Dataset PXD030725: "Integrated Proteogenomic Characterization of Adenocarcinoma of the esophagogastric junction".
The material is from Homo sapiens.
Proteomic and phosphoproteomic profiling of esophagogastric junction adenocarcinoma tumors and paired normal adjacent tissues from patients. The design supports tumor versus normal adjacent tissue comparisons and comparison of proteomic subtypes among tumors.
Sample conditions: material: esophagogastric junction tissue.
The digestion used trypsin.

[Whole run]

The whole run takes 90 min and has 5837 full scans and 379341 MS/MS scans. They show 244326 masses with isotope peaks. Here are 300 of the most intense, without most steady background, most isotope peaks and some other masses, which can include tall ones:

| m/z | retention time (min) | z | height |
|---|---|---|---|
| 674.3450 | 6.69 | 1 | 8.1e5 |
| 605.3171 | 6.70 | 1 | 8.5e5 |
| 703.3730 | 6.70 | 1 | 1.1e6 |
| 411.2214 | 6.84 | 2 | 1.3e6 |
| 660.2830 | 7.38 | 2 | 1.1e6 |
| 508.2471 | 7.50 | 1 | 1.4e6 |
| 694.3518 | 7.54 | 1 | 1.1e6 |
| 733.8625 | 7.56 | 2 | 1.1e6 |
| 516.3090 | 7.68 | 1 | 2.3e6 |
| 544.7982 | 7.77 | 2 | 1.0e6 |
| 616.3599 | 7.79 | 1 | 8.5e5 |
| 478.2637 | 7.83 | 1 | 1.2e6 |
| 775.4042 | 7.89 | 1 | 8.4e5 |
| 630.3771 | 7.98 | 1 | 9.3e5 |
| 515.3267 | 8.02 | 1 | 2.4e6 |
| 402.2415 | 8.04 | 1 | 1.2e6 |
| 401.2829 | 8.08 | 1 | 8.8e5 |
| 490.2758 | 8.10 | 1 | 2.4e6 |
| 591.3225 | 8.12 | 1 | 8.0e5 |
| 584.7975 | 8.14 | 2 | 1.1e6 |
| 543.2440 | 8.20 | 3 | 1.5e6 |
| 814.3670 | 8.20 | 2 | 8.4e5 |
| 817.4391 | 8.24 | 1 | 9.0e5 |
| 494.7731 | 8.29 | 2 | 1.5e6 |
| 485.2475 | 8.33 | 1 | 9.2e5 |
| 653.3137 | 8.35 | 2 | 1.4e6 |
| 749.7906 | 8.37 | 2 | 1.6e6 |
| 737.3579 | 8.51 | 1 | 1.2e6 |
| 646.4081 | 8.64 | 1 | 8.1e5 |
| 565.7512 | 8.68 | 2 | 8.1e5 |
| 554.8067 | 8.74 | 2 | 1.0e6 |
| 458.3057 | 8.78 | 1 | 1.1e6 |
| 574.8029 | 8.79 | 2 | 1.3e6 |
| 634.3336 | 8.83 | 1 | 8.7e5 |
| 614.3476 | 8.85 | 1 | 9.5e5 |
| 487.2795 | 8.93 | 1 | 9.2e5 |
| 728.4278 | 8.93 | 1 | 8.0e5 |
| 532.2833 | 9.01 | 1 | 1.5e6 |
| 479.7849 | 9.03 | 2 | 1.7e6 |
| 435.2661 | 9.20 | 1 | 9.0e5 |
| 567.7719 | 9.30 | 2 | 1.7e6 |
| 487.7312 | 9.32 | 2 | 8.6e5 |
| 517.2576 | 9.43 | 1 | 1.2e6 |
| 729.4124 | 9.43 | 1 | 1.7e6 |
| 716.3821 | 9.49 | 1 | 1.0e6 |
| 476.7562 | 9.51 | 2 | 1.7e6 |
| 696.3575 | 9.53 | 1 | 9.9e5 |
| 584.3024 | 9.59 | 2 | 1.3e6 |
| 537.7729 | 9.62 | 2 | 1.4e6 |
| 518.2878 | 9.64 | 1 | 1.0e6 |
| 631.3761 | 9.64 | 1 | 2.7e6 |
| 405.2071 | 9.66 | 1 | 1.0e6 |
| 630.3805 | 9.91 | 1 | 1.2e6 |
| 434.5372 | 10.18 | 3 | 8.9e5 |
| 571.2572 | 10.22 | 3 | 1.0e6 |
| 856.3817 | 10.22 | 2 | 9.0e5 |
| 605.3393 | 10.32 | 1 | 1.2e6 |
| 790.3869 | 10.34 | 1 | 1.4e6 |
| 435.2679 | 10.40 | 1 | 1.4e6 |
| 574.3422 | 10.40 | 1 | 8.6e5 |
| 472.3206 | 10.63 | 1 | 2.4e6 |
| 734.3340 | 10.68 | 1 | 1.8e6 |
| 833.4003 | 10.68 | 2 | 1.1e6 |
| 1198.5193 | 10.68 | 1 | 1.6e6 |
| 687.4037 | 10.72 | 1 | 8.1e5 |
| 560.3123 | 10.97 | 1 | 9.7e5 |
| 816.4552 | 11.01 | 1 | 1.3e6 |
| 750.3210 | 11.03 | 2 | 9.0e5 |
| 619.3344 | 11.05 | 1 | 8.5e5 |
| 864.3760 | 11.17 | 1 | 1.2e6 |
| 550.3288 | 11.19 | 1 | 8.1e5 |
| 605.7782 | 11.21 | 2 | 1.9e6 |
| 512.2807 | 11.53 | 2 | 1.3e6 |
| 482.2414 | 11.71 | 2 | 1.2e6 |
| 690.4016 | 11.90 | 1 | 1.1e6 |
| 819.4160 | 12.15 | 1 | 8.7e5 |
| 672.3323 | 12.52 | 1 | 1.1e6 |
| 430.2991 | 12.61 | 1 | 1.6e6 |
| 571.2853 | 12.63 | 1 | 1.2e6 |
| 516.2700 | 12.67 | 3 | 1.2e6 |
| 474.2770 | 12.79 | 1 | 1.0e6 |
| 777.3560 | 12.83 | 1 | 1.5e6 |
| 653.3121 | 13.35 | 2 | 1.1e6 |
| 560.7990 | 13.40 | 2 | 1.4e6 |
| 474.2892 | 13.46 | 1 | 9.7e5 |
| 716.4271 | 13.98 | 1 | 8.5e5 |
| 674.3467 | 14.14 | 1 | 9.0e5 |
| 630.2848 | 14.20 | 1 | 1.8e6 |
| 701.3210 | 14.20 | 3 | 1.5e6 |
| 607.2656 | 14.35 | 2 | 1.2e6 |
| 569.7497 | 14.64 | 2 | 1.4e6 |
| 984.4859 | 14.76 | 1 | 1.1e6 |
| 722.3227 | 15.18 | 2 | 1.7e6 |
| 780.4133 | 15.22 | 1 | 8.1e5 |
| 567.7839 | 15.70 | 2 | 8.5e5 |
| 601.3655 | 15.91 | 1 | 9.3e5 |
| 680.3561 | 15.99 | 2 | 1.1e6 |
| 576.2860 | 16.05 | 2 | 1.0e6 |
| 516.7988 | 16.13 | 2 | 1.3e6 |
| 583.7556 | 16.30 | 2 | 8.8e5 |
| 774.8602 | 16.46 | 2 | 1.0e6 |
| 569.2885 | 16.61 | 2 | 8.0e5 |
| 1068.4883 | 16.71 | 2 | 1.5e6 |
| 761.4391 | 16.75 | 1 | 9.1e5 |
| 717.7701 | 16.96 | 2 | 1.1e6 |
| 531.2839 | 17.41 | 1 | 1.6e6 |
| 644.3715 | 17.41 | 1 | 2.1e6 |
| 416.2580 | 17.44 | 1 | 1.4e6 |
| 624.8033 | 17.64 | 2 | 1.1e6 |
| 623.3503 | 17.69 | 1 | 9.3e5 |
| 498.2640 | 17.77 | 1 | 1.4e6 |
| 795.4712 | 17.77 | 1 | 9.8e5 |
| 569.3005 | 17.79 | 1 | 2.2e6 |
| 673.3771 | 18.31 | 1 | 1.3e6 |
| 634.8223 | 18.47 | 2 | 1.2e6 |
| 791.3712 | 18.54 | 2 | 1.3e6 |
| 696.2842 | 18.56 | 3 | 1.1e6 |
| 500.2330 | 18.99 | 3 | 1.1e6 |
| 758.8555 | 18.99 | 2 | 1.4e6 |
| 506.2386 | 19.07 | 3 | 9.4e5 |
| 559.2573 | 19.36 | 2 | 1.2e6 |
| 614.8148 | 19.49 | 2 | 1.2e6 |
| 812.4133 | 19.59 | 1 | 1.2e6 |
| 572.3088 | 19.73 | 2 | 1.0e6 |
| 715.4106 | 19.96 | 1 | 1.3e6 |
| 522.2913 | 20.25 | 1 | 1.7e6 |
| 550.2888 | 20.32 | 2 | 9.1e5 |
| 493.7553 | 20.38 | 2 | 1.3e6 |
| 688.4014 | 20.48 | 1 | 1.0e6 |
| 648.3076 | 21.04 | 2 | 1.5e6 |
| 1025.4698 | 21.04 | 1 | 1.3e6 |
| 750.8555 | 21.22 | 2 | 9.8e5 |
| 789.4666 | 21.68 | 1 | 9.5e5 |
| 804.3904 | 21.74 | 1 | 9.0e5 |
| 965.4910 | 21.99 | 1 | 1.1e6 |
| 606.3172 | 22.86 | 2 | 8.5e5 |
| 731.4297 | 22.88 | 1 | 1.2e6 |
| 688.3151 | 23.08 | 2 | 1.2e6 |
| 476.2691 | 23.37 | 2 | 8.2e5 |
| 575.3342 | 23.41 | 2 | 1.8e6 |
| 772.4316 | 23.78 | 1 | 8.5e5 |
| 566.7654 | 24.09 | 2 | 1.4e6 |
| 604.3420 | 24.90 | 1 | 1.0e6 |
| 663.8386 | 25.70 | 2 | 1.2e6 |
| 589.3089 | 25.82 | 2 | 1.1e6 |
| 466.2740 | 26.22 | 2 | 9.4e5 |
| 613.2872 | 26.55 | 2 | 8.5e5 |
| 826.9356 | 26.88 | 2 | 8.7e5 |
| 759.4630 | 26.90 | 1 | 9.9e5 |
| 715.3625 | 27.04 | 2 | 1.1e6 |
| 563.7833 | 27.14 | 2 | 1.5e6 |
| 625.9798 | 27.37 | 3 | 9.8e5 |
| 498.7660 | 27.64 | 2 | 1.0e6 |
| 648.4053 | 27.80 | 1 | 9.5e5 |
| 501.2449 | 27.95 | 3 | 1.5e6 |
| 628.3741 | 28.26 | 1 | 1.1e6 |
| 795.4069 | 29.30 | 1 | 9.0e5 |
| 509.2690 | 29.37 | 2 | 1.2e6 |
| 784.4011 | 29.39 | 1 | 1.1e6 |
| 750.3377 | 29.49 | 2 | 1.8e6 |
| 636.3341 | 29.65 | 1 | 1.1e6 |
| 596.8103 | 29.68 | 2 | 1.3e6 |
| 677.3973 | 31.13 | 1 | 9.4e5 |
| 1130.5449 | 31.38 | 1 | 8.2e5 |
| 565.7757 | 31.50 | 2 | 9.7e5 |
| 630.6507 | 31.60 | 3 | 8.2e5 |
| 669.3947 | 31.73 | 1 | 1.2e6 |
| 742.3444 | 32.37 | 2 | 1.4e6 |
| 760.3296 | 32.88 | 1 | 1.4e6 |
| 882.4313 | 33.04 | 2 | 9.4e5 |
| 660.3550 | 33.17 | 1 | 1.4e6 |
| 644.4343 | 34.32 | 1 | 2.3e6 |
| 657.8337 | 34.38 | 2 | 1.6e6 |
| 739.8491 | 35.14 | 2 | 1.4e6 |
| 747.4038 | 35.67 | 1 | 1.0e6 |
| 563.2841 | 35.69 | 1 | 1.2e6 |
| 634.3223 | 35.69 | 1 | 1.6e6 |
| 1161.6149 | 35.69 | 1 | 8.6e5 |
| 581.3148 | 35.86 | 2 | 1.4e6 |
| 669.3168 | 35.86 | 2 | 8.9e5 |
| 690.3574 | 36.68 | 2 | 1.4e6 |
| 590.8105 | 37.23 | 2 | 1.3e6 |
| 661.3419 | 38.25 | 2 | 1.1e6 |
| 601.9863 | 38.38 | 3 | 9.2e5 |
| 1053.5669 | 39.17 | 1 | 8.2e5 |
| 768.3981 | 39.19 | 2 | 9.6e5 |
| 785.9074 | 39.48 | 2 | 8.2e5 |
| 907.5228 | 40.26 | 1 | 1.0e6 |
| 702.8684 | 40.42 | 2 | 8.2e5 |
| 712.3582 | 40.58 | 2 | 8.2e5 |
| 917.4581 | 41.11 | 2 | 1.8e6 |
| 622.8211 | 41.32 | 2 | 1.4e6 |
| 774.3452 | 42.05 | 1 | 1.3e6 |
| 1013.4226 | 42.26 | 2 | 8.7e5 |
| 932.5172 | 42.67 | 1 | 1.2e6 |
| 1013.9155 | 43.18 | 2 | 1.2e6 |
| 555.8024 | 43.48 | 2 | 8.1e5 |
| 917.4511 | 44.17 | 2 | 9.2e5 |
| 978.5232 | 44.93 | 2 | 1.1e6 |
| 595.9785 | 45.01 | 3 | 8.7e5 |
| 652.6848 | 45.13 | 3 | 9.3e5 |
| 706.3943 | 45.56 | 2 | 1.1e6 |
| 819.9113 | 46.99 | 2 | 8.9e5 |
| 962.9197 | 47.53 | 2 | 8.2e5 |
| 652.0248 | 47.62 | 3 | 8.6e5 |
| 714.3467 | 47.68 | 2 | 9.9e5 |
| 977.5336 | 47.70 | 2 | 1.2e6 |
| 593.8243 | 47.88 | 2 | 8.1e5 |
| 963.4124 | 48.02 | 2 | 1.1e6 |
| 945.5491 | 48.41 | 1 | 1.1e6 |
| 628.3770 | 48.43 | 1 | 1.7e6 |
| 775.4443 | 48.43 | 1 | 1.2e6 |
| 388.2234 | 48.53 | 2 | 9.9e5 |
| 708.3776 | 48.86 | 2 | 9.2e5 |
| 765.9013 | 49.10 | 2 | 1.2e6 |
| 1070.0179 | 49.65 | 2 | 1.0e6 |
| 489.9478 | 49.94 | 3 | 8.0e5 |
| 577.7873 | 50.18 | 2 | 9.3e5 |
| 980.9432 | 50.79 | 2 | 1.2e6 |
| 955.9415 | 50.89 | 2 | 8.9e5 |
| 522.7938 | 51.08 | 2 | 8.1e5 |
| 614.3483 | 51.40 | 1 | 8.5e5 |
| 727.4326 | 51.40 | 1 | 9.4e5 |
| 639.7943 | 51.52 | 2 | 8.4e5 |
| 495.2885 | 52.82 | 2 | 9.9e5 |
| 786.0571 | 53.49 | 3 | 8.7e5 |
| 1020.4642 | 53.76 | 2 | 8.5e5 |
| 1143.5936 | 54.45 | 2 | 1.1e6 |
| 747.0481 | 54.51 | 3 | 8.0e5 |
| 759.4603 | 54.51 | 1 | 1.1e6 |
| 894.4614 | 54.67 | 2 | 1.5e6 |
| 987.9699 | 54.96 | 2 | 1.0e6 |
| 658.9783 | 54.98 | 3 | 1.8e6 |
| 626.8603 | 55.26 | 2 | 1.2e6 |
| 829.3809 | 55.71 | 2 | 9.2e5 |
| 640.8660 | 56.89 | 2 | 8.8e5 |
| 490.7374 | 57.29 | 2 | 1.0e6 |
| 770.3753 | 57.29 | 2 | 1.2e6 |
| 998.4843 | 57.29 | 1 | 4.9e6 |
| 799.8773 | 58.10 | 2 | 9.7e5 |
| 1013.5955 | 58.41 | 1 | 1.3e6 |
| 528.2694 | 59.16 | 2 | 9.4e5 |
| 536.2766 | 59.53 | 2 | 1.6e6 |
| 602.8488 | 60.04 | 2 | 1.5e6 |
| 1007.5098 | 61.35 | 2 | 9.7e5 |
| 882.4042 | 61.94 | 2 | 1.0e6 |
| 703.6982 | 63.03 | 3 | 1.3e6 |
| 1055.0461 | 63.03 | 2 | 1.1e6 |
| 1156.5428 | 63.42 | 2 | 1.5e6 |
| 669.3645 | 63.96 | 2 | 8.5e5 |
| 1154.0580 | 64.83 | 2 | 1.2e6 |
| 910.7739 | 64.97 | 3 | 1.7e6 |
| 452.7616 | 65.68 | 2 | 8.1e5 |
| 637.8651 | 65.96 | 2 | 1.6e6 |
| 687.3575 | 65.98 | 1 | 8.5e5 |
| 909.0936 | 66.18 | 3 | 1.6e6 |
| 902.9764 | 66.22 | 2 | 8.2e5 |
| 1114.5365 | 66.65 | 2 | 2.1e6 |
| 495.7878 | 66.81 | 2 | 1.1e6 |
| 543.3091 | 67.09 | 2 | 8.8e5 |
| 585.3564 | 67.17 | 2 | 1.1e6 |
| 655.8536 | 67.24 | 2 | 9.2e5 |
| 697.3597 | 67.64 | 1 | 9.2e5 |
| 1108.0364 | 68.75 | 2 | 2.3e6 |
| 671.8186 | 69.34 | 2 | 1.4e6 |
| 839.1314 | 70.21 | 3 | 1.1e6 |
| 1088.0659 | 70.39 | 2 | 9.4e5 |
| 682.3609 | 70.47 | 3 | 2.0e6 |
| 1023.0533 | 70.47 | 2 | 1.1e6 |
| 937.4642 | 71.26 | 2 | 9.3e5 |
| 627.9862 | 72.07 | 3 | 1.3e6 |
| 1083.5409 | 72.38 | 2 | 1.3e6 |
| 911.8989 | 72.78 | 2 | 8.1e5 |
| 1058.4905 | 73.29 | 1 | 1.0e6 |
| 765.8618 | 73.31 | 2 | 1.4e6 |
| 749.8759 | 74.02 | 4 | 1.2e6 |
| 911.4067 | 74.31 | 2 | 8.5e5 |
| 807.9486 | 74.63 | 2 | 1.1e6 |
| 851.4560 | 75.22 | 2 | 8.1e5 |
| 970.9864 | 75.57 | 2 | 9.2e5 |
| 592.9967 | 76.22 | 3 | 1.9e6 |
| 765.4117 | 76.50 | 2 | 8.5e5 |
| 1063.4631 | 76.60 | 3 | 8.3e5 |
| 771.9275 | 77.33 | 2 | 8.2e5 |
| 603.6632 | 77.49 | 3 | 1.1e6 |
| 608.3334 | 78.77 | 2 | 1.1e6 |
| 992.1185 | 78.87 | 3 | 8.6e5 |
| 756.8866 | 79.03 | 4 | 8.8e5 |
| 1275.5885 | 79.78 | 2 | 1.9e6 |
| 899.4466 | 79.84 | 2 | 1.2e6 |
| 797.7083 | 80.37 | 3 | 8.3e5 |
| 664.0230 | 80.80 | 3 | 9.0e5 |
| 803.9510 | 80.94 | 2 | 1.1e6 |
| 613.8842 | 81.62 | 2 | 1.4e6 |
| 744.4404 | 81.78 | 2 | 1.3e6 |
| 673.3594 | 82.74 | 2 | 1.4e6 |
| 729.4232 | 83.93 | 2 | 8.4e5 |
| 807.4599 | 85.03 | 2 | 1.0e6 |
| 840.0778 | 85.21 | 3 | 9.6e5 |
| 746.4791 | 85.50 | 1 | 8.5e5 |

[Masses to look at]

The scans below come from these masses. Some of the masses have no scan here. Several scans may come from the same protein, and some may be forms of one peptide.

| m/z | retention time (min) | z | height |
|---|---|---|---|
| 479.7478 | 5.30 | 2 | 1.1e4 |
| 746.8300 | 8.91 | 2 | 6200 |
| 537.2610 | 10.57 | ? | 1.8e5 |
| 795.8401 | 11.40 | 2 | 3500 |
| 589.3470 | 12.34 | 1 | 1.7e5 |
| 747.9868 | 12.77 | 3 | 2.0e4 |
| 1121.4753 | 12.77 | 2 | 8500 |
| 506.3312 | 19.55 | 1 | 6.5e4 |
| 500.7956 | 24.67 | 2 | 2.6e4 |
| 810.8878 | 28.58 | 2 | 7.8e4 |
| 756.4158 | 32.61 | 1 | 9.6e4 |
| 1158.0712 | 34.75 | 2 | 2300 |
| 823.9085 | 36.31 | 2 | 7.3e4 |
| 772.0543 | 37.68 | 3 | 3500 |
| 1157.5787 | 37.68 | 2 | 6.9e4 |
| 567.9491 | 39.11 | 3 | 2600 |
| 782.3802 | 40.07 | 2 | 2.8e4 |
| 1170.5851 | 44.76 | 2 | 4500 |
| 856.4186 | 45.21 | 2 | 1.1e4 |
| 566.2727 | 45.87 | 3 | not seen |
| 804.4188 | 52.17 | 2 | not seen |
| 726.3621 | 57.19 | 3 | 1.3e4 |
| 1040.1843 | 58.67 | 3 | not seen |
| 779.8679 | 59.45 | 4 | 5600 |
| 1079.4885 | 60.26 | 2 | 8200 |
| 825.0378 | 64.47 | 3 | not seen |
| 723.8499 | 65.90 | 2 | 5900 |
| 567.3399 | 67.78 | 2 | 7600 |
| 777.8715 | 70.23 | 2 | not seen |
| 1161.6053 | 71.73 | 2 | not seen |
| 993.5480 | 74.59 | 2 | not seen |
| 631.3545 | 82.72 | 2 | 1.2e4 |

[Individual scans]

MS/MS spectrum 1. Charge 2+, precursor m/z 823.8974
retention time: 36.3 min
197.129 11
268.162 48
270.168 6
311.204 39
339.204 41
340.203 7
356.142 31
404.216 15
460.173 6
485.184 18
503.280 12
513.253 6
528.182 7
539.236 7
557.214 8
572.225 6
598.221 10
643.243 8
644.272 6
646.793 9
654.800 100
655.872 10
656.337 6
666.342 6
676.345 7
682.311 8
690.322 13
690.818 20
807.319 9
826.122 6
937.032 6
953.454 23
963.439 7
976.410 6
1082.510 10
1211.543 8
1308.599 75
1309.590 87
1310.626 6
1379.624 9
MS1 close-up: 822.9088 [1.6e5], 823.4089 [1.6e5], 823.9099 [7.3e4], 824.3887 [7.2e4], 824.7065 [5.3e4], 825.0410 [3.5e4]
Possible identities:
#1 [Delta:H(2)C(2)]-LGAAPEEESAYVAGEK (85%)
Protein: NSFL1 cofactor p47 (NSFL1C, Q9UNZ2)
Explained peaks: 404.216 = y4 | 503.280 = y5 +V | 666.342 = y6 +Y | 953.454 = y9 +ESA | 1082.510 = y10 +E | 1211.543 = y11 +E | 1308.599 = y12 +P | 654.800 = y12(2+) | 1379.624 = y13 +A | 690.322 = y13(2+) | 197.129 = b2 +[Delta:H(2)C(2)]-LG | 268.162 = b3 +A | 339.204 = b4 +A | 963.439 = b10-18 | 485.184 = internal-PEEE | 690.818 = y13(2+) isotope

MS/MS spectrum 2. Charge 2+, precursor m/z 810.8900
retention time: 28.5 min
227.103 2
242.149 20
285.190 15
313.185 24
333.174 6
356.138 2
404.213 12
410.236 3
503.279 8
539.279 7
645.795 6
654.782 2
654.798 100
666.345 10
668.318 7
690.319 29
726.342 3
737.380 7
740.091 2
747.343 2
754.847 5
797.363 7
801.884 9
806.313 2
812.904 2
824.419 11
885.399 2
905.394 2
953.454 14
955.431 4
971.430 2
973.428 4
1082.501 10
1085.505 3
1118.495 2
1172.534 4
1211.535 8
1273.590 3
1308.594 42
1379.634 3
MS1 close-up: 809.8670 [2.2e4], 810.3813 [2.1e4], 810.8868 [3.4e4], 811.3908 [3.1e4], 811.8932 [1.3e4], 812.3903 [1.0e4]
Compared with scan 1, this peptide measures about 26.01 Da lighter. The peaks in common include that scan's y6, y9, y10, y11, y12, y12(2+), y13 and y13(2+). Shifted by that mass: that scan's b3 to 242.149, b4 to 313.185.
Possible identities:
#1 LGAAPEEESAYVAGEK (99%)
Protein: NSFL1 cofactor p47 (NSFL1C, Q9UNZ2)
Explained peaks: 333.174 = y3 +GEK | 404.213 = y4 +A | 503.279 = y5 +V | 666.345 = y6 +Y | 737.380 = y7 +A | 824.419 = y8 +S | 953.454 = y9 +E | 1082.501 = y10 +E | 1211.535 = y11 +E | 1308.594 = y12 +P | 654.798 = y12(2+) | 1379.634 = y13 +A | 690.319 = y13(2+) | 242.149 = b3 +LGA | 313.185 = b4 +A | 410.236 = b5 +P | 539.279 = b6 +E | 668.318 = b7 +E | 797.363 = b8 +E | 955.431 = b10 +SA | 1118.495 = b11 +Y | 645.795 = y12-18(2+) | 285.190 = a4 | 801.884 = precursor-18(2+) | 227.103 = internal-PE

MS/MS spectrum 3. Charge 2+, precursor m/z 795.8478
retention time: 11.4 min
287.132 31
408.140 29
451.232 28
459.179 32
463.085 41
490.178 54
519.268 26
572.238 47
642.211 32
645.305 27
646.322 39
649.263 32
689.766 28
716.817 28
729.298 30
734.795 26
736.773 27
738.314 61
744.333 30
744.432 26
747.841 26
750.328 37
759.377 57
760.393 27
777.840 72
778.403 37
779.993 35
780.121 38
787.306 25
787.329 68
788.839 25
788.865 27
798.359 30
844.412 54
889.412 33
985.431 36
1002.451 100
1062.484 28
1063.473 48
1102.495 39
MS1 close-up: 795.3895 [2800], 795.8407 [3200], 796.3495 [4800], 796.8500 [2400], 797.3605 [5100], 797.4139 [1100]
Possible identities:
#1 EGDTSVNENQDLNR (90%)
Protein: Lysosomal-trafficking regulator (LYST, Q99698)
Explained peaks: 759.377 = y6 | 1002.451 = y8 +NE | 645.305 = y11(2+) +TSV | 490.178 = b5 | 985.431 = y8-17 | 787.329 = precursor-17(2+)

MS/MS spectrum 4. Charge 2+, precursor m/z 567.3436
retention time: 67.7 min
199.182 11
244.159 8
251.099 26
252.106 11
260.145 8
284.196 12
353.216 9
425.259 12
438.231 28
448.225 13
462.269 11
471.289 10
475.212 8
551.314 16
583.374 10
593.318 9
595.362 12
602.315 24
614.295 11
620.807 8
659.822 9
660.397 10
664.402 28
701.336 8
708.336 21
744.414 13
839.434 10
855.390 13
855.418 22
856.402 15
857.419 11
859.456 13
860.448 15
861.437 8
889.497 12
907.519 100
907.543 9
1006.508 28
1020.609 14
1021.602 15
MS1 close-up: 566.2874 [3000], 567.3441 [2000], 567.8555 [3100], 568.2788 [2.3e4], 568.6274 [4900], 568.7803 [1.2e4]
Possible identities:
#1 LIGSVLIGSFK (99%)
Protein: Fer-1-like protein 6 (FER1L6, Q2WGJ9)
Explained peaks: 438.231 = y4 | 551.314 = y5 +I | 664.402 = y6 +L | 907.519 = y9 +GSV | 1020.609 = y10 +I | 284.196 = b3 +LIG | 583.374 = b6 +SVL | 889.497 = y9-18 | 353.216 = b4-18 | 199.182 = a2

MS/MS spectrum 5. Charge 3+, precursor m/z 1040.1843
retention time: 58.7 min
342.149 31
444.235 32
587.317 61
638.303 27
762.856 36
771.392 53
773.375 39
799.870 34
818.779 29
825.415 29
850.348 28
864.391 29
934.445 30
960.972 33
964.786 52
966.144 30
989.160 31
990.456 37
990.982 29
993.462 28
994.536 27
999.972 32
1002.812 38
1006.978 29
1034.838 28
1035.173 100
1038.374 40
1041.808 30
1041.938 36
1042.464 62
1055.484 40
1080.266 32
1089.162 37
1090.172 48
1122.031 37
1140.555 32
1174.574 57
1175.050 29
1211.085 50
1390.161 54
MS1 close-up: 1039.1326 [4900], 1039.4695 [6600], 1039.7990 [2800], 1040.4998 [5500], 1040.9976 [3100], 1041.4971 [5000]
Possible identities:
#1 LNLSASNAAVAELKPDC[Carbamidomethyl]C[Carbamidomethyl]IDDVIHHEVK (60%)
Protein: Trafficking protein particle complex subunit 13 (TRAPPC13, A5PLN9), if the peptide is right
Explained peaks: 762.856 = y12(2+) | 1174.574 = y20(2+) | 771.392 = b8 | 825.415 = b9-17 | 994.536 = b11-18

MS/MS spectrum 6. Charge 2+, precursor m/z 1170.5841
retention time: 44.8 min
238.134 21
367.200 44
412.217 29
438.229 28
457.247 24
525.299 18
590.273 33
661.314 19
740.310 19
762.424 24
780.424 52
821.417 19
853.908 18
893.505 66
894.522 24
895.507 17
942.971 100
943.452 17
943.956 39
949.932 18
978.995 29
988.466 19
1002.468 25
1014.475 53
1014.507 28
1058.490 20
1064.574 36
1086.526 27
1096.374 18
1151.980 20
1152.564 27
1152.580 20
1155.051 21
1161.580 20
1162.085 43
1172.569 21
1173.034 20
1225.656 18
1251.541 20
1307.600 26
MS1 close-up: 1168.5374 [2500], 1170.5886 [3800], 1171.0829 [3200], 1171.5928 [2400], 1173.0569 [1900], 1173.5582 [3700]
Possible identities:
#1 [Delta:H(2)C(2)]-LGSTAPQVLSTSSPAQQAENEAK (40%)
Protein: NSFL1 cofactor p47 (NSFL1C, Q9UNZ2), if the peptide is right
Explained peaks: 590.273 = y5 | 661.314 = y6 +A | 988.466 = y9 +AQQ | 1172.569 = y11 +SP | 942.971 = y18(2+) | 780.424 = b8 | 893.505 = b9 +L | 821.417 = y16-18(2+) | 367.200 = b4-18 | 438.229 = b5-18 | 762.424 = b8-18 | 1064.574 = b11-17 | 1161.580 = precursor-18(2+) | 1162.085 = precursor-17(2+) | 525.299 = internal-PQVLS

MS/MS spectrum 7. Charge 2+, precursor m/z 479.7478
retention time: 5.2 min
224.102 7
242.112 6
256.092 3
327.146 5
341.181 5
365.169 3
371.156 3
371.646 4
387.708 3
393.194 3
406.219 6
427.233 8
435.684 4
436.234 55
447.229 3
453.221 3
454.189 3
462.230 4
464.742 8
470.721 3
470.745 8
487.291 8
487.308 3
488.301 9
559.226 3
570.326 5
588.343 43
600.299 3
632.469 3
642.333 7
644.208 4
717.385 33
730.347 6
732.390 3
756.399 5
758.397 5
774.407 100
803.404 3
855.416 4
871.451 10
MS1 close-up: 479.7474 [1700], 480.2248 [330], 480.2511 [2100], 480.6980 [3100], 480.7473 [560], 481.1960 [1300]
Possible identities:
#1 SPGETSKPR (99%)
Protein: NSFL1 cofactor p47 (NSFL1C, Q9UNZ2)
Explained peaks: 487.291 = y4 | 588.343 = y5 +T | 717.385 = y6 +E | 774.407 = y7 +G | 387.708 = y7(2+) | 871.451 = y8 +P | 436.234 = y8(2+) | 242.112 = b3 +SPG | 371.156 = b4 +E | 559.226 = b6 +TS | 570.326 = y5-18 | 756.399 = y7-18 | 427.233 = y8-18(2+) | 224.102 = b3-18 | 454.189 = b5-18 | 470.745 = precursor-18(2+) | 600.299 = internal-PGETSK

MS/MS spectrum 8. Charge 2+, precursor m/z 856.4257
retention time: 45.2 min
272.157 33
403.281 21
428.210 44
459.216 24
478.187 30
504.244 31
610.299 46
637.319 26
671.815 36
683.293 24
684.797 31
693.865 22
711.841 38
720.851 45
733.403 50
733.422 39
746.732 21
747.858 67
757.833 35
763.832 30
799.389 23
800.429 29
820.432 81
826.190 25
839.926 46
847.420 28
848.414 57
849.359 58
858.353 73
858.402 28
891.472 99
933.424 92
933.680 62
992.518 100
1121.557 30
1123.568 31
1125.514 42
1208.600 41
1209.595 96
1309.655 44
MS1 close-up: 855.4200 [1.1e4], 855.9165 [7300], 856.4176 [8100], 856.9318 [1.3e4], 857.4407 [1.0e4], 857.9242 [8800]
Possible identities:
#1 SIAMTSETASSTIDGLK (99%)
Protein: Rab proteins geranylgeranyltransferase component A 1 (CHM, P24386)
Explained peaks: 733.403 = y7 | 820.432 = y8 +S | 891.472 = y9 +A | 992.518 = y10 +T | 1121.557 = y11 +E | 1208.600 = y12 +S | 1309.655 = y13 +T | 720.851 = y14(2+) +M | 272.157 = b3 +SIA | 504.244 = b5 +MT | 711.841 = y14-18(2+) | 747.858 = y15-17(2+) | 847.420 = precursor-18(2+)

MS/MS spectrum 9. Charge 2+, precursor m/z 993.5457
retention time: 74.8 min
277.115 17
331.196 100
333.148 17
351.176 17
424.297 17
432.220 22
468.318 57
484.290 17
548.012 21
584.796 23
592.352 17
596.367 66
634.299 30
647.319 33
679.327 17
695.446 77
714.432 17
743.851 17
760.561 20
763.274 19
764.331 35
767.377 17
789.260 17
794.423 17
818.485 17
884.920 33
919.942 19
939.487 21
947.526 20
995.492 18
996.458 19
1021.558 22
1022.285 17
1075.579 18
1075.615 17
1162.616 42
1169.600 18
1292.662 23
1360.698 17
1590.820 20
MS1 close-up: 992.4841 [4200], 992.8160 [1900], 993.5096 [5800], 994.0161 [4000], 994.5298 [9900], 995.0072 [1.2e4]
Possible identities:
#1 AVLLAQVESQENIFLPSK (90%)
Protein: Lysosomal-trafficking regulator (LYST, Q99698)
Explained peaks: 331.196 = y3 +PSK | 818.485 = y7 | 947.526 = y8 +E | 1075.579 = y9 +Q | 1162.616 = y10 +S | 468.318 = b5 | 596.367 = b6 +Q | 695.446 = b7 +V | 1021.558 = b10-18

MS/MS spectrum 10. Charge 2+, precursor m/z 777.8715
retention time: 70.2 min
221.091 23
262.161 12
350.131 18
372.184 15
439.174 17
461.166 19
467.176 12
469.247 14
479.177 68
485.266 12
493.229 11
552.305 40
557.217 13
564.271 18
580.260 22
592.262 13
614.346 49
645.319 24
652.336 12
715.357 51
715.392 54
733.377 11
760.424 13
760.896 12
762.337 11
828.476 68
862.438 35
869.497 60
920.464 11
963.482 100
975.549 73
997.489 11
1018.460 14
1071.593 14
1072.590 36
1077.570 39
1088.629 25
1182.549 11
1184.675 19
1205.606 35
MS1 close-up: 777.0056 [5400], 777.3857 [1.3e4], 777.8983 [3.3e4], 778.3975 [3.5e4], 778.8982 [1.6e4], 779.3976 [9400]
Possible identities:
#1 GYEEITFYEYLK (99%)
Protein: Rab proteins geranylgeranyltransferase component A 1 (CHM, P24386)
Explained peaks: 552.305 = y4 | 715.357 = y5 +Y | 862.438 = y6 +F | 963.482 = y7 +T | 1205.606 = y9 +EI | 221.091 = b2 +GY | 350.131 = b3 +E | 479.177 = b4 +E | 592.262 = b5 +I | 461.166 = b4-18
Further peaks fit a co-eluting peptide: DTSYLFITGPDVVK (2+, m/z 777.90): 467.176 = b4 | 580.260 = b5 | 614.346 = y6 | 975.549 = y9 | 1088.629 = y10

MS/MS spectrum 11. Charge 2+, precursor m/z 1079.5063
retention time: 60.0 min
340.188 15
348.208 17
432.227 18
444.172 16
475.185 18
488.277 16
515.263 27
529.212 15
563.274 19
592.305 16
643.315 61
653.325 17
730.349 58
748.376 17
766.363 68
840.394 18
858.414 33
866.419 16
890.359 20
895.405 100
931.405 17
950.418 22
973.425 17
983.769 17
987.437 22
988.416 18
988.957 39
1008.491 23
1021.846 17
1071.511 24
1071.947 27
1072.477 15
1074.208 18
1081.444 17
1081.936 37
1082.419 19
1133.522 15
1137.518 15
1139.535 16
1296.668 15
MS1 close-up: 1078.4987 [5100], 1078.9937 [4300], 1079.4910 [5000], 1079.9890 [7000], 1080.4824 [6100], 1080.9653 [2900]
Possible identities:
#1 AIC[Carbamidomethyl]GLQSQYEIEGYNAWR (99%)
Protein: Fer-1-like protein 6 (FER1L6, Q2WGJ9)
Explained peaks: 432.227 = y3 +AWR | 766.363 = y6 +GYN | 895.405 = y7 +E | 1008.491 = y8 +I | 1137.518 = y9 +E | 987.437 = y16(2+) | 515.263 = b5 | 643.315 = b6 +Q | 730.349 = b7 +S | 858.414 = b8 +Q | 840.394 = b8-18

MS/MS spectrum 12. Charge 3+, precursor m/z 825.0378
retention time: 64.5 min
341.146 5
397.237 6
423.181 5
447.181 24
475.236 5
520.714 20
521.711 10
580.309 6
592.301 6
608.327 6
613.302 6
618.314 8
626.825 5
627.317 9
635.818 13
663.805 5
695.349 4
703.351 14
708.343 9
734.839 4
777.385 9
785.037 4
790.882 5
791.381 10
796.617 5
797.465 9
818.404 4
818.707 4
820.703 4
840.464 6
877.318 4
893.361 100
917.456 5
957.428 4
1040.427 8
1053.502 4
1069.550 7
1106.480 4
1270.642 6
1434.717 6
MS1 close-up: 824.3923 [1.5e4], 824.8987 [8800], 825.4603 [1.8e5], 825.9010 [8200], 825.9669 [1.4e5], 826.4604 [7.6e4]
Possible identities:
#1 IISEHFLVEDSYFPENMC[Carbamidomethyl]SR (90%)
Protein: Rab proteins geranylgeranyltransferase component A 1 (CHM, P24386)
Explained peaks: 893.361 = y7 | 447.181 = y7(2+) | 1040.427 = y8 +F | 520.714 = y8(2+) | 580.309 = b5 | 840.464 = b7 +FL | 592.301 = b10(2+) +VED | 1270.642 = b11 +S | 635.818 = b11(2+) | 790.882 = b13(2+) +YF | 1106.480 = b18(2+) | 626.825 = b11-18(2+) | 708.343 = b12-18(2+) | 341.146 = internal-PEN | 791.381 = b13(2+) isotope

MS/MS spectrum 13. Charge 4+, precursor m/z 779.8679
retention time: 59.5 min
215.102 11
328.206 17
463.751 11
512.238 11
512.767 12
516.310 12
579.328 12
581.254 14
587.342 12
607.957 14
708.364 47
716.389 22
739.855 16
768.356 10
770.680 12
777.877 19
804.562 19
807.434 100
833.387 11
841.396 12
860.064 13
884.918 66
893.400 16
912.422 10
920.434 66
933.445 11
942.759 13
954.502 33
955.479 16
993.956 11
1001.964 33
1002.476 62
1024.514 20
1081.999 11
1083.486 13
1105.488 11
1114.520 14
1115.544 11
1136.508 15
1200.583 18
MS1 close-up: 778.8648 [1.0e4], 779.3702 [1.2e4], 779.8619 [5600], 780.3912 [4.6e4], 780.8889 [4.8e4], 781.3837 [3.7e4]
Possible identities:
#1 TIQHVEVFC[Carbamidomethyl]YASQDLHEDVEEAGALQK (90%)
Protein: Rab proteins geranylgeranyltransferase component A 1 (CHM, P24386)
Explained peaks: 516.310 = y5 | 587.342 = y6 +A | 716.389 = y7 +E | 841.396 = y15(2+) | 884.918 = y16(2+) +S | 920.434 = y17(2+) +A | 1001.964 = y18(2+) +Y | 1081.999 = y19(2+) +C[Carbamidomethyl] | 770.680 = y20(3+) +F | 579.328 = b5 | 708.364 = b6 +E | 807.434 = b7 +V | 954.502 = b8 +F | 1114.520 = b9 +C[Carbamidomethyl] | 1136.508 = b19(2+) | 463.751 = y9-18(2+) | 768.356 = y14-18(2+) | 215.102 = internal-DV

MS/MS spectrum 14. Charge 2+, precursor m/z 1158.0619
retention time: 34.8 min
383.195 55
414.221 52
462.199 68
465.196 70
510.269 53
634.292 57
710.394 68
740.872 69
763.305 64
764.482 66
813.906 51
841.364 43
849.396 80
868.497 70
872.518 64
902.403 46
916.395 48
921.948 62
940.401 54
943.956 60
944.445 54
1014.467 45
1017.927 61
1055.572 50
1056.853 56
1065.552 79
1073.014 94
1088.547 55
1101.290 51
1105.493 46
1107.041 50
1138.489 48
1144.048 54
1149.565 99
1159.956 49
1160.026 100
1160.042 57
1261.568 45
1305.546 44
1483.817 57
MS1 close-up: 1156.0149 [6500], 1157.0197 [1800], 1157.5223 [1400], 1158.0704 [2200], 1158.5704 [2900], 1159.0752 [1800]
Possible identities: unidentified

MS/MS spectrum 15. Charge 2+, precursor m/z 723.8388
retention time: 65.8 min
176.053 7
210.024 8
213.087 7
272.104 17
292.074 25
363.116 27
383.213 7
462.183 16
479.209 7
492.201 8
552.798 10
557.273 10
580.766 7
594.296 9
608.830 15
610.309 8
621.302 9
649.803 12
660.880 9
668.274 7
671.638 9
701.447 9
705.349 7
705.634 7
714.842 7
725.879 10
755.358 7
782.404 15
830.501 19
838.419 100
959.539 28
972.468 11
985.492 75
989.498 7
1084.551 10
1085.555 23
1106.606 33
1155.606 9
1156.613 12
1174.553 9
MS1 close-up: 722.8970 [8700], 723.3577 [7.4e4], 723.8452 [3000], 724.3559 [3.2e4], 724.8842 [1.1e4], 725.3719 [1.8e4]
Possible identities:
#1 MC[Carbamidomethyl]AVFGGIYC[Carbamidomethyl]LR (90%)
Protein: Rab proteins geranylgeranyltransferase component A 1 (CHM, P24386) (or a close relative)
Explained peaks: 838.419 = y7 | 985.492 = y8 +F | 1084.551 = y9 +V | 1155.606 = y10 +A | 292.074 = b2 +MC[Carbamidomethyl] | 363.116 = b3 +A | 462.183 = b4 +V | 649.803 = y11-17(2+) | 714.842 = precursor-18(2+) | 1156.613 = y10 isotope

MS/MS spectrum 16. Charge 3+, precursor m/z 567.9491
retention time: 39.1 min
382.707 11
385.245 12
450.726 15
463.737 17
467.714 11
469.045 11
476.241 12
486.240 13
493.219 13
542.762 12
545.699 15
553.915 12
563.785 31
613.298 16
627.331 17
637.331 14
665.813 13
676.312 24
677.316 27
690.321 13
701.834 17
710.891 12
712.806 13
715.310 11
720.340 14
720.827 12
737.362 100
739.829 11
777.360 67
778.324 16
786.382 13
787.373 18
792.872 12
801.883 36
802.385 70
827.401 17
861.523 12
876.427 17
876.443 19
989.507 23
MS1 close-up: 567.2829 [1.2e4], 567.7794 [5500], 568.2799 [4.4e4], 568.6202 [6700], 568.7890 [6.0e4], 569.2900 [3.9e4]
Possible identities:
#1 VEAEFHLVTAEEAEK (99%)
Protein: Fer-1-like protein 6 (FER1L6, Q2WGJ9)
Explained peaks: 676.312 = y6 | 777.360 = y7 +T | 876.427 = y8 +V | 989.507 = y9 +L | 563.785 = y10(2+) +H | 637.331 = y11(2+) +F | 701.834 = y12(2+) +E | 737.362 = y13(2+) +A | 801.883 = y14(2+) +E | 792.872 = y14-18(2+) | 385.245 = internal-LVTA

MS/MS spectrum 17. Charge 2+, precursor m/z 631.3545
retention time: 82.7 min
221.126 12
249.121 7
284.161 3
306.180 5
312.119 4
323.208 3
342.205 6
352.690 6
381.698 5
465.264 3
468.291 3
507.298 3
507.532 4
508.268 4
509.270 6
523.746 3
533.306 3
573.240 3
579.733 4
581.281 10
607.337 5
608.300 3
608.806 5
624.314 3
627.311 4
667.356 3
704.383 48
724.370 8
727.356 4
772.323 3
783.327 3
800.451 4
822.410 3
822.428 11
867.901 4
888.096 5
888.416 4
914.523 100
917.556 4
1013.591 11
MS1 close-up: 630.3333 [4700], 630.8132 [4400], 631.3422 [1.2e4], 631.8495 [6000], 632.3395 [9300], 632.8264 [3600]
Possible identities:
#1 TFVPIPVWFR (99%)
Protein: E3 ubiquitin-protein ligase RNFT1 (RNFT1, Q5M7Z0)
Explained peaks: 508.268 = y3 +WFR | 607.337 = y4 +V | 704.383 = y5 +P | 914.523 = y7 +PI | 1013.591 = y8 +V | 507.298 = y8(2+) | 249.121 = b2 +TF | 800.451 = y6-17 | 221.126 = a2

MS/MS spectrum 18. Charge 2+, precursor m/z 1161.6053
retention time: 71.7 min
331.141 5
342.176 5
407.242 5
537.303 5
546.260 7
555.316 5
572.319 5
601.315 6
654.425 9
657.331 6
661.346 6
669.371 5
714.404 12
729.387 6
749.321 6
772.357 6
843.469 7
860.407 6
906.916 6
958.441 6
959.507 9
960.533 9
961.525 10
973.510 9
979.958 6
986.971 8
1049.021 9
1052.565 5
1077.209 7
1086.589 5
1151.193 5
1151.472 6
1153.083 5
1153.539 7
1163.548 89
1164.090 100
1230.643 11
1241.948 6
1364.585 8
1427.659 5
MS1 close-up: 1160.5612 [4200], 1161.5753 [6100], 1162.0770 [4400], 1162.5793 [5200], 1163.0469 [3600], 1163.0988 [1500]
Possible identities:
#1 LISATDIQYSGSLLNSLNEQR (90%)
Protein: Transcriptional regulator Kaiso (ZBTB33, Q86T24)
Explained peaks: 546.260 = y4 | 860.407 = y7 +NSL | 973.510 = y8 +L | 1086.589 = y9 +L | 1230.643 = y11 +GS | 601.315 = b6 | 714.404 = b7 +I | 1153.083 = precursor-17(2+)

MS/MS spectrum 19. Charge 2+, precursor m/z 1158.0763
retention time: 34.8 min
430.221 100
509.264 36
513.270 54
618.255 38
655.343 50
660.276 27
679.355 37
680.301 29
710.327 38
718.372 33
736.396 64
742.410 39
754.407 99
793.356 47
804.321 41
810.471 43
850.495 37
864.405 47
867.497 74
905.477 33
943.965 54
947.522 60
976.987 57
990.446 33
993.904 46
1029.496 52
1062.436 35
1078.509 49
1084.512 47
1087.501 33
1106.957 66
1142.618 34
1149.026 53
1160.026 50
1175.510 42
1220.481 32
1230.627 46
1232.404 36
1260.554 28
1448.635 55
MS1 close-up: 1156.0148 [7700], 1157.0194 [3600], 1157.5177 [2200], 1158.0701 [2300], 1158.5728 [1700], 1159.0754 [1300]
Possible identities:
#1 LGSTAPQVLSTSSPAQQAEN[Deamidated]EAK (30%)
#2 LGSTAPQVLSTSSPAQ[Deamidated]QAENEAK (10%)
#3 LGSTAPQVLSTSSPAQQ[Deamidated]AENEAK (10%)
Protein: NSFL1 cofactor p47 (NSFL1C, Q9UNZ2), if the peptide is right
Explained peaks under the best match: 1260.554 = y12 | 1448.635 = y14 +ST | 1029.496 = y20(2+) | 655.343 = b7 | 754.407 = b8 +V | 867.497 = b9 +L | 1142.618 = b12 +STS | 509.264 = b6-18 | 736.396 = b8-18

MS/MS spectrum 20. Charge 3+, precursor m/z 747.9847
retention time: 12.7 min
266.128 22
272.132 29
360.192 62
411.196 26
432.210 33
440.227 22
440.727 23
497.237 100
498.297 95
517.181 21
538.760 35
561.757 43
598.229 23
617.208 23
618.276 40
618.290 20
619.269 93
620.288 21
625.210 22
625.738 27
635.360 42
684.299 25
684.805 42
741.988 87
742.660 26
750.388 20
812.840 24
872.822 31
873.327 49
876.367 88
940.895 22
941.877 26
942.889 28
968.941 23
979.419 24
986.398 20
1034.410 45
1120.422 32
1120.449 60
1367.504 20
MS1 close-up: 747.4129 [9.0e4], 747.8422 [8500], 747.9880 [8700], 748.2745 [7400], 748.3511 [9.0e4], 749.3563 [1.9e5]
Possible identities:
#1 RDLIHDQDEDEEEEEGQR (99%)
Protein: NSFL1 cofactor p47 (NSFL1C, Q9UNZ2)
Explained peaks: 360.192 = y3 +GQR | 618.290 = y5 +EE | 876.367 = y7 +EE | 1120.449 = y9 +DE | 872.822 = y14(2+) | 272.132 = b2 +RD | 498.297 = b4 +LI | 635.360 = b5 +H | 750.388 = b6 +D | 497.237 = b8(2+) +QD | 561.757 = b9(2+) +E | 619.269 = b10(2+) +D | 812.840 = b13(2+) +EEE | 941.877 = b15(2+) +EE | 1034.410 = b17(2+) +GQ | 741.988 = precursor-18(3+) | 873.327 = y14(2+) isotope

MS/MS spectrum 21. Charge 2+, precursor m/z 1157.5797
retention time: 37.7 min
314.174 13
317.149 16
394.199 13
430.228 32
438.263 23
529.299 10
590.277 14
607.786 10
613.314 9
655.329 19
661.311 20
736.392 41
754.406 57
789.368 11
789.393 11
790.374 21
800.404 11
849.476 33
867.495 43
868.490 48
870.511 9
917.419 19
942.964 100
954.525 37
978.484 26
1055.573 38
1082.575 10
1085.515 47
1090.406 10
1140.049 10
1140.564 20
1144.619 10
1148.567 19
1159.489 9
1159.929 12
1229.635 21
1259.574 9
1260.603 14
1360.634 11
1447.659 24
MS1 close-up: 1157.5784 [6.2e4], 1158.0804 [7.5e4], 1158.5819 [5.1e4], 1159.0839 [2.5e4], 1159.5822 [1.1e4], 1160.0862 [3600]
Possible identities:
#1 LGSTAPQVLSTSSPAQQAENEAK (99%)
Protein: NSFL1 cofactor p47 (NSFL1C, Q9UNZ2)
Explained peaks: 590.277 = y5 | 661.311 = y6 +A | 789.368 = y7 +Q | 917.419 = y8 +Q | 1085.515 = y10 +PA | 1259.574 = y12 +SS | 1360.634 = y13 +T | 1447.659 = y14 +S | 942.964 = y18(2+) | 978.484 = y19(2+) +A | 430.228 = b5 | 655.329 = b7 +PQ | 754.406 = b8 +V | 867.495 = b9 +L | 954.525 = b10 +S | 1055.573 = b11 +T | 1229.635 = b13 +SS | 736.392 = b8-18 | 849.476 = b9-18 | 1148.567 = precursor-18(2+)

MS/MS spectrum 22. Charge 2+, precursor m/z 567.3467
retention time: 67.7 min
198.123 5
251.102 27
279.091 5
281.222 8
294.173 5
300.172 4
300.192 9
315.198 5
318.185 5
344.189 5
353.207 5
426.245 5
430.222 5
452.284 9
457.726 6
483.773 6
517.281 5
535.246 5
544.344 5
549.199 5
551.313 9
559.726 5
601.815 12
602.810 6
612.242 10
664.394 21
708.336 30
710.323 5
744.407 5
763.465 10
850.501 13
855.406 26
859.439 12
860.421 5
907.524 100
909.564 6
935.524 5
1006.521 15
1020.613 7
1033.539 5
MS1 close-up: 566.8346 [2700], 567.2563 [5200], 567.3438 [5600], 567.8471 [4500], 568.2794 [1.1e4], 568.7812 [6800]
The same precursor as scan 4 and at about the same time. Shared peaks include that scan's y5, y6, y9 and y10.
Possible identities:
#1 LIGSVLIGSFK (99%)
Protein: Fer-1-like protein 6 (FER1L6, Q2WGJ9)
Explained peaks: 551.313 = y5 | 664.394 = y6 +L | 763.465 = y7 +V | 850.501 = y8 +S | 907.524 = y9 +G | 1020.613 = y10 +I | 452.284 = b5-18 | 300.192 = internal-SVL

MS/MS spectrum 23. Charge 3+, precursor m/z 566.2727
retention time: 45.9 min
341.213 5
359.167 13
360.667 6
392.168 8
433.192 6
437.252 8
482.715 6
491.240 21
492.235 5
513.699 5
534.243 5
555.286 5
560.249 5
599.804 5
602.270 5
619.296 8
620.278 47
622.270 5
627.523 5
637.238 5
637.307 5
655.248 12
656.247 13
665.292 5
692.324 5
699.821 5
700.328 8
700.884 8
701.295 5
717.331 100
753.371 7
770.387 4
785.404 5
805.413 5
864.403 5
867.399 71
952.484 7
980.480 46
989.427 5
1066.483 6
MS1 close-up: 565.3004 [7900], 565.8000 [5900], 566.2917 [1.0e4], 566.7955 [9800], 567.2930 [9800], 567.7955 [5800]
Possible identities:
#1 VLHSWEDIPEVGC[Carbamidomethyl]R (90%)
Protein: Fer-1-like protein 6 (FER1L6, Q2WGJ9)
Explained peaks: 392.168 = y3 +GC[Carbamidomethyl]R | 491.240 = y4 +V | 620.278 = y5 +E | 717.331 = y6 +P | 359.167 = y6(2+) | 437.252 = b4 | 867.399 = b7 +WED | 980.480 = b8 +I | 602.270 = y5-18 | 622.270 = y10-17(2+) | 665.292 = y11-18(2+) | 952.484 = a8

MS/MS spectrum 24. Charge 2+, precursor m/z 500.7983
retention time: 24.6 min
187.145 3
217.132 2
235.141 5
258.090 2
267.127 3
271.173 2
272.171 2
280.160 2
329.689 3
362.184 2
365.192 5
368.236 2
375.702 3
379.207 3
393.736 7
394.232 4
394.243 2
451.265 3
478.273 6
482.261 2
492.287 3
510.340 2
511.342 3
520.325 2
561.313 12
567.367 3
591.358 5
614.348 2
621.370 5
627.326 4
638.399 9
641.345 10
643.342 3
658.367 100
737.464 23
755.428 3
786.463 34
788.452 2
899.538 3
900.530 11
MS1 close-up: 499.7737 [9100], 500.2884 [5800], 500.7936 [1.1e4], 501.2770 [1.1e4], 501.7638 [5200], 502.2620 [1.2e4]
Possible identities:
#1 TLKPC[Carbamidomethyl]LLR (99%)
Protein: DNA fragmentation factor subunit alpha (DFFA, O00273)
Explained peaks: 561.313 = y4 | 658.367 = y5 +P | 329.689 = y5(2+) | 786.463 = y6 +K | 393.736 = y6(2+) | 899.538 = y7 +L | 271.173 = y2-17 | 641.345 = y5-17 | 187.145 = a2 | 492.287 = precursor-17(2+) | 258.090 = internal-PC[Carbamidomethyl]
Further peaks fit a co-eluting peptide: VYVQHLLK (2+, m/z 500.30): 510.340 = y4 | 627.326 = b5 | 638.399 = y5 | 737.464 = y6 | 900.530 = y7

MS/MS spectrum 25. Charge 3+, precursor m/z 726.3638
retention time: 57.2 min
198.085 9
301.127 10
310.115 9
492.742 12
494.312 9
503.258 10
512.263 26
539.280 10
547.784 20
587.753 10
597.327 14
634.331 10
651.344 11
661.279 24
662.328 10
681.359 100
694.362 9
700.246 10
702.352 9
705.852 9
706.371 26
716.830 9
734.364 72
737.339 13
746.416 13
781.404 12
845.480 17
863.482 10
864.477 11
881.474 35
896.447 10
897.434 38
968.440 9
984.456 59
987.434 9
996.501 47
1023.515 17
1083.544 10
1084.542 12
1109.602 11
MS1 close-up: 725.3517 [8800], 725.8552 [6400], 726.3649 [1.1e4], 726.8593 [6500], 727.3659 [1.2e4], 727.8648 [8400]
Possible identities:
#1 EIGTHILVC[Carbamidomethyl]AVSYTTQAGEK (90%)
Protein: Trafficking protein particle complex subunit 13 (TRAPPC13, A5PLN9)
Explained peaks: 734.364 = y7 | 897.434 = y8 +Y | 984.456 = y9 +S | 492.742 = y9(2+) | 1083.544 = y10 +V | 651.344 = b6 | 863.482 = b8 +LV | 1023.515 = b9 +C[Carbamidomethyl] | 512.263 = b9(2+) | 547.784 = b10(2+) +A | 597.327 = b11(2+) +V | 746.416 = b7-18 | 845.480 = b8-18 | 503.258 = b9-18(2+) | 1084.542 = y10 isotope

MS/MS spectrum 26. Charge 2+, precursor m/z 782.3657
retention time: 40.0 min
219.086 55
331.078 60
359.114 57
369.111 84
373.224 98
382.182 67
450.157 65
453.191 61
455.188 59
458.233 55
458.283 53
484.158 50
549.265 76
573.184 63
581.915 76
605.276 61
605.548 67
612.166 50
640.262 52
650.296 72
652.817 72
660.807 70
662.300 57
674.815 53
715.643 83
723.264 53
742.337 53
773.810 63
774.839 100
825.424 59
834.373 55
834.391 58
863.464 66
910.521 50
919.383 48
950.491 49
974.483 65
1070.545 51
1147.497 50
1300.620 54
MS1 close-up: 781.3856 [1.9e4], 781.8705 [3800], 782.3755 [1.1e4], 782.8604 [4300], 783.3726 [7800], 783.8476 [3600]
Possible identities:
#1 NEGGDVEDVIYPTR (60%)
Protein: RNA-binding protein 43 (RBM43, Q6ZSC3), if the peptide is right
Explained peaks: 373.224 = y3 +PTR | 863.464 = y7 | 974.483 = y8-18

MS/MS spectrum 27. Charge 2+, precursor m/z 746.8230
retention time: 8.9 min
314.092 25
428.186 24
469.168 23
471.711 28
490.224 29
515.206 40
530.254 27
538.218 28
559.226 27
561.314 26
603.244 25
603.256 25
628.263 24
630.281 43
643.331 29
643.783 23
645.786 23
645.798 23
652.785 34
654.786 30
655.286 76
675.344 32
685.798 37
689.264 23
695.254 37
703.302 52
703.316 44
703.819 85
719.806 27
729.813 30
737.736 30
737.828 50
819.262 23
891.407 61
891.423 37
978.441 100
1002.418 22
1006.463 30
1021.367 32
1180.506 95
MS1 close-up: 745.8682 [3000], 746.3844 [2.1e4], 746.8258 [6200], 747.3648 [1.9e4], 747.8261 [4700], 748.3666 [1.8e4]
Possible identities:
#1 SPQDSSSEDSGQLR (99%)
Protein: Fer-1-like protein 6 (FER1L6, Q2WGJ9)
Explained peaks: 675.344 = y6 | 891.423 = y8 +SE | 978.441 = y9 +S | 1180.506 = y11 +DS | 654.786 = y12(2+) +Q | 703.316 = y13(2+) +P | 428.186 = b4 | 515.206 = b5 +S | 689.264 = b7 +SS | 645.786 = y12-18(2+) | 737.828 = precursor-18(2+)

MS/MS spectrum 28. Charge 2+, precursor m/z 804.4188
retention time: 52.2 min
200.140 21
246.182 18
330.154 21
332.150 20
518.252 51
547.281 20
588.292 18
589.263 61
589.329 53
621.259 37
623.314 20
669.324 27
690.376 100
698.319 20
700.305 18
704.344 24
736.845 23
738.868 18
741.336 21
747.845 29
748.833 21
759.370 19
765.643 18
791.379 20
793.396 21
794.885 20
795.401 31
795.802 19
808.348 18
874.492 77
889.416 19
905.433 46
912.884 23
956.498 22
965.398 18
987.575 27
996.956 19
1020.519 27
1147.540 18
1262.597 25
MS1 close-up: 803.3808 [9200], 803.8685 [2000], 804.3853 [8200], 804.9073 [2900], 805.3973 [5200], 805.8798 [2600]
Possible identities:
#1 SQNYQIAITITEAR (90%)
Protein: Fer-1-like protein 6 (FER1L6, Q2WGJ9)
Explained peaks: 589.329 = y5 | 690.376 = y6 +T | 874.492 = y8 +AI | 987.575 = y9 +I | 621.259 = b5 | 795.401 = precursor-18(2+)
Further peaks fit a co-eluting peptide: LTMNELNSVSDLDR (2+, m/z 803.89): 518.252 = y4 | 589.263 = b5 | 791.379 = y7 | 905.433 = y8

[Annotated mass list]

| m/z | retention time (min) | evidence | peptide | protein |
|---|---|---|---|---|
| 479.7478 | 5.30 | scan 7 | SPGETSKPR | NSFL1C |
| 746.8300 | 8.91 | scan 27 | SPQDSSSEDSGQLR | FER1L6 |
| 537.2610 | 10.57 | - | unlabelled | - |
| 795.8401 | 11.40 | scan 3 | EGDTSVNENQDLNR | LYST |
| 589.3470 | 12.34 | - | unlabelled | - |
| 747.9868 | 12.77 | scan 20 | RDLIHDQDEDEEEEEGQR | NSFL1C |
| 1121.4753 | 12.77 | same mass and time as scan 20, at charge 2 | RDLIHDQDEDEEEEEGQR | NSFL1C |
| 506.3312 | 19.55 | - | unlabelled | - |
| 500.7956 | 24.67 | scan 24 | TLKPC[Carbamidomethyl]LLR | DFFA |
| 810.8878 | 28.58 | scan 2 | LGAAPEEESAYVAGEK | NSFL1C |
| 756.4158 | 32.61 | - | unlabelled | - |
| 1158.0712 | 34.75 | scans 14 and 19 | LGSTAPQVLSTSSPAQQAEN[Deamidated]EAK (only a guess) | NSFL1C, if the peptide is right |
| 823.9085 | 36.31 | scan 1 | [Delta:H(2)C(2)]-LGAAPEEESAYVAGEK | NSFL1C |
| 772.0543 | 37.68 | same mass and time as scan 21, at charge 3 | LGSTAPQVLSTSSPAQQAENEAK | NSFL1C |
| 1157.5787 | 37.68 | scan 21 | LGSTAPQVLSTSSPAQQAENEAK | NSFL1C |
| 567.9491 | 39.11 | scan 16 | VEAEFHLVTAEEAEK | FER1L6 |
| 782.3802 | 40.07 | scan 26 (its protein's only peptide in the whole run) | NEGGDVEDVIYPTR (uncertain) | RBM43, if the peptide is right (rests on one peptide) |
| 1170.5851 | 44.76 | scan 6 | [Delta:H(2)C(2)]-LGSTAPQVLSTSSPAQQAENEAK (only a guess) | NSFL1C, if the peptide is right |
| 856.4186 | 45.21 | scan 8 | SIAMTSETASSTIDGLK | CHM |
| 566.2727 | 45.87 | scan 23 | VLHSWEDIPEVGC[Carbamidomethyl]R | FER1L6 |
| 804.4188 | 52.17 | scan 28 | SQNYQIAITITEAR | FER1L6 |
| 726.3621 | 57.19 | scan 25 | EIGTHILVC[Carbamidomethyl]AVSYTTQAGEK | TRAPPC13 |
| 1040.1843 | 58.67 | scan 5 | LNLSASNAAVAELKPDC[Carbamidomethyl]C[Carbamidomethyl]IDDVIHHEVK (uncertain) | TRAPPC13, if the peptide is right |
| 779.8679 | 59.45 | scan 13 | TIQHVEVFC[Carbamidomethyl]YASQDLHEDVEEAGALQK | CHM |
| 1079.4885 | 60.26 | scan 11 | AIC[Carbamidomethyl]GLQSQYEIEGYNAWR | FER1L6 |
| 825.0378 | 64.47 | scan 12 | IISEHFLVEDSYFPENMC[Carbamidomethyl]SR | CHM |
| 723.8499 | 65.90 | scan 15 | MC[Carbamidomethyl]AVFGGIYC[Carbamidomethyl]LR | CHM (or a close relative) |
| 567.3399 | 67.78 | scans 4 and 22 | LIGSVLIGSFK | FER1L6 |
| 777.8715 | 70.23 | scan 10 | GYEEITFYEYLK | CHM |
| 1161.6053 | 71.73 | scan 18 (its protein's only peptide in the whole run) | LISATDIQYSGSLLNSLNEQR | ZBTB33 (rests on one peptide) |
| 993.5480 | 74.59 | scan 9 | AVLLAQVESQENIFLPSK | LYST |
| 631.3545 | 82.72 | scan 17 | TFVPIPVWFR | RNFT1 |

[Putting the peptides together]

- Scans 1, 2, 7, 20 and 21: 4 peptides of NSFL1 cofactor p47 (NSFL1C, Q9UNZ2). These scans cover residues 76-93, 140-148, 157-172 and 260-282 of its 370 residues. Scans 6 and 19 may belong here too.
- Scans 3 and 9: 2 peptides of Lysosomal-trafficking regulator (LYST, Q99698). These scans cover residues 1013-1026 and 1574-1591 of its 3801 residues.
- Scans 4, 11, 16, 22, 23, 27 and 28: 6 peptides of Fer-1-like protein 6 (FER1L6, Q2WGJ9). These scans cover residues 80-93, 155-165, 1330-1343, 1454-1471, 1531-1544 and 1766-1780 of its 1857 residues.
- Scans 8, 10, 12, 13 and 15: 5 peptides of Rab proteins geranylgeranyltransferase component A 1 (CHM, P24386). These scans cover residues 94-120, 314-325, 340-356, 390-401 and 427-446 of its 653 residues. 1 of the peptides could also come from a close relative.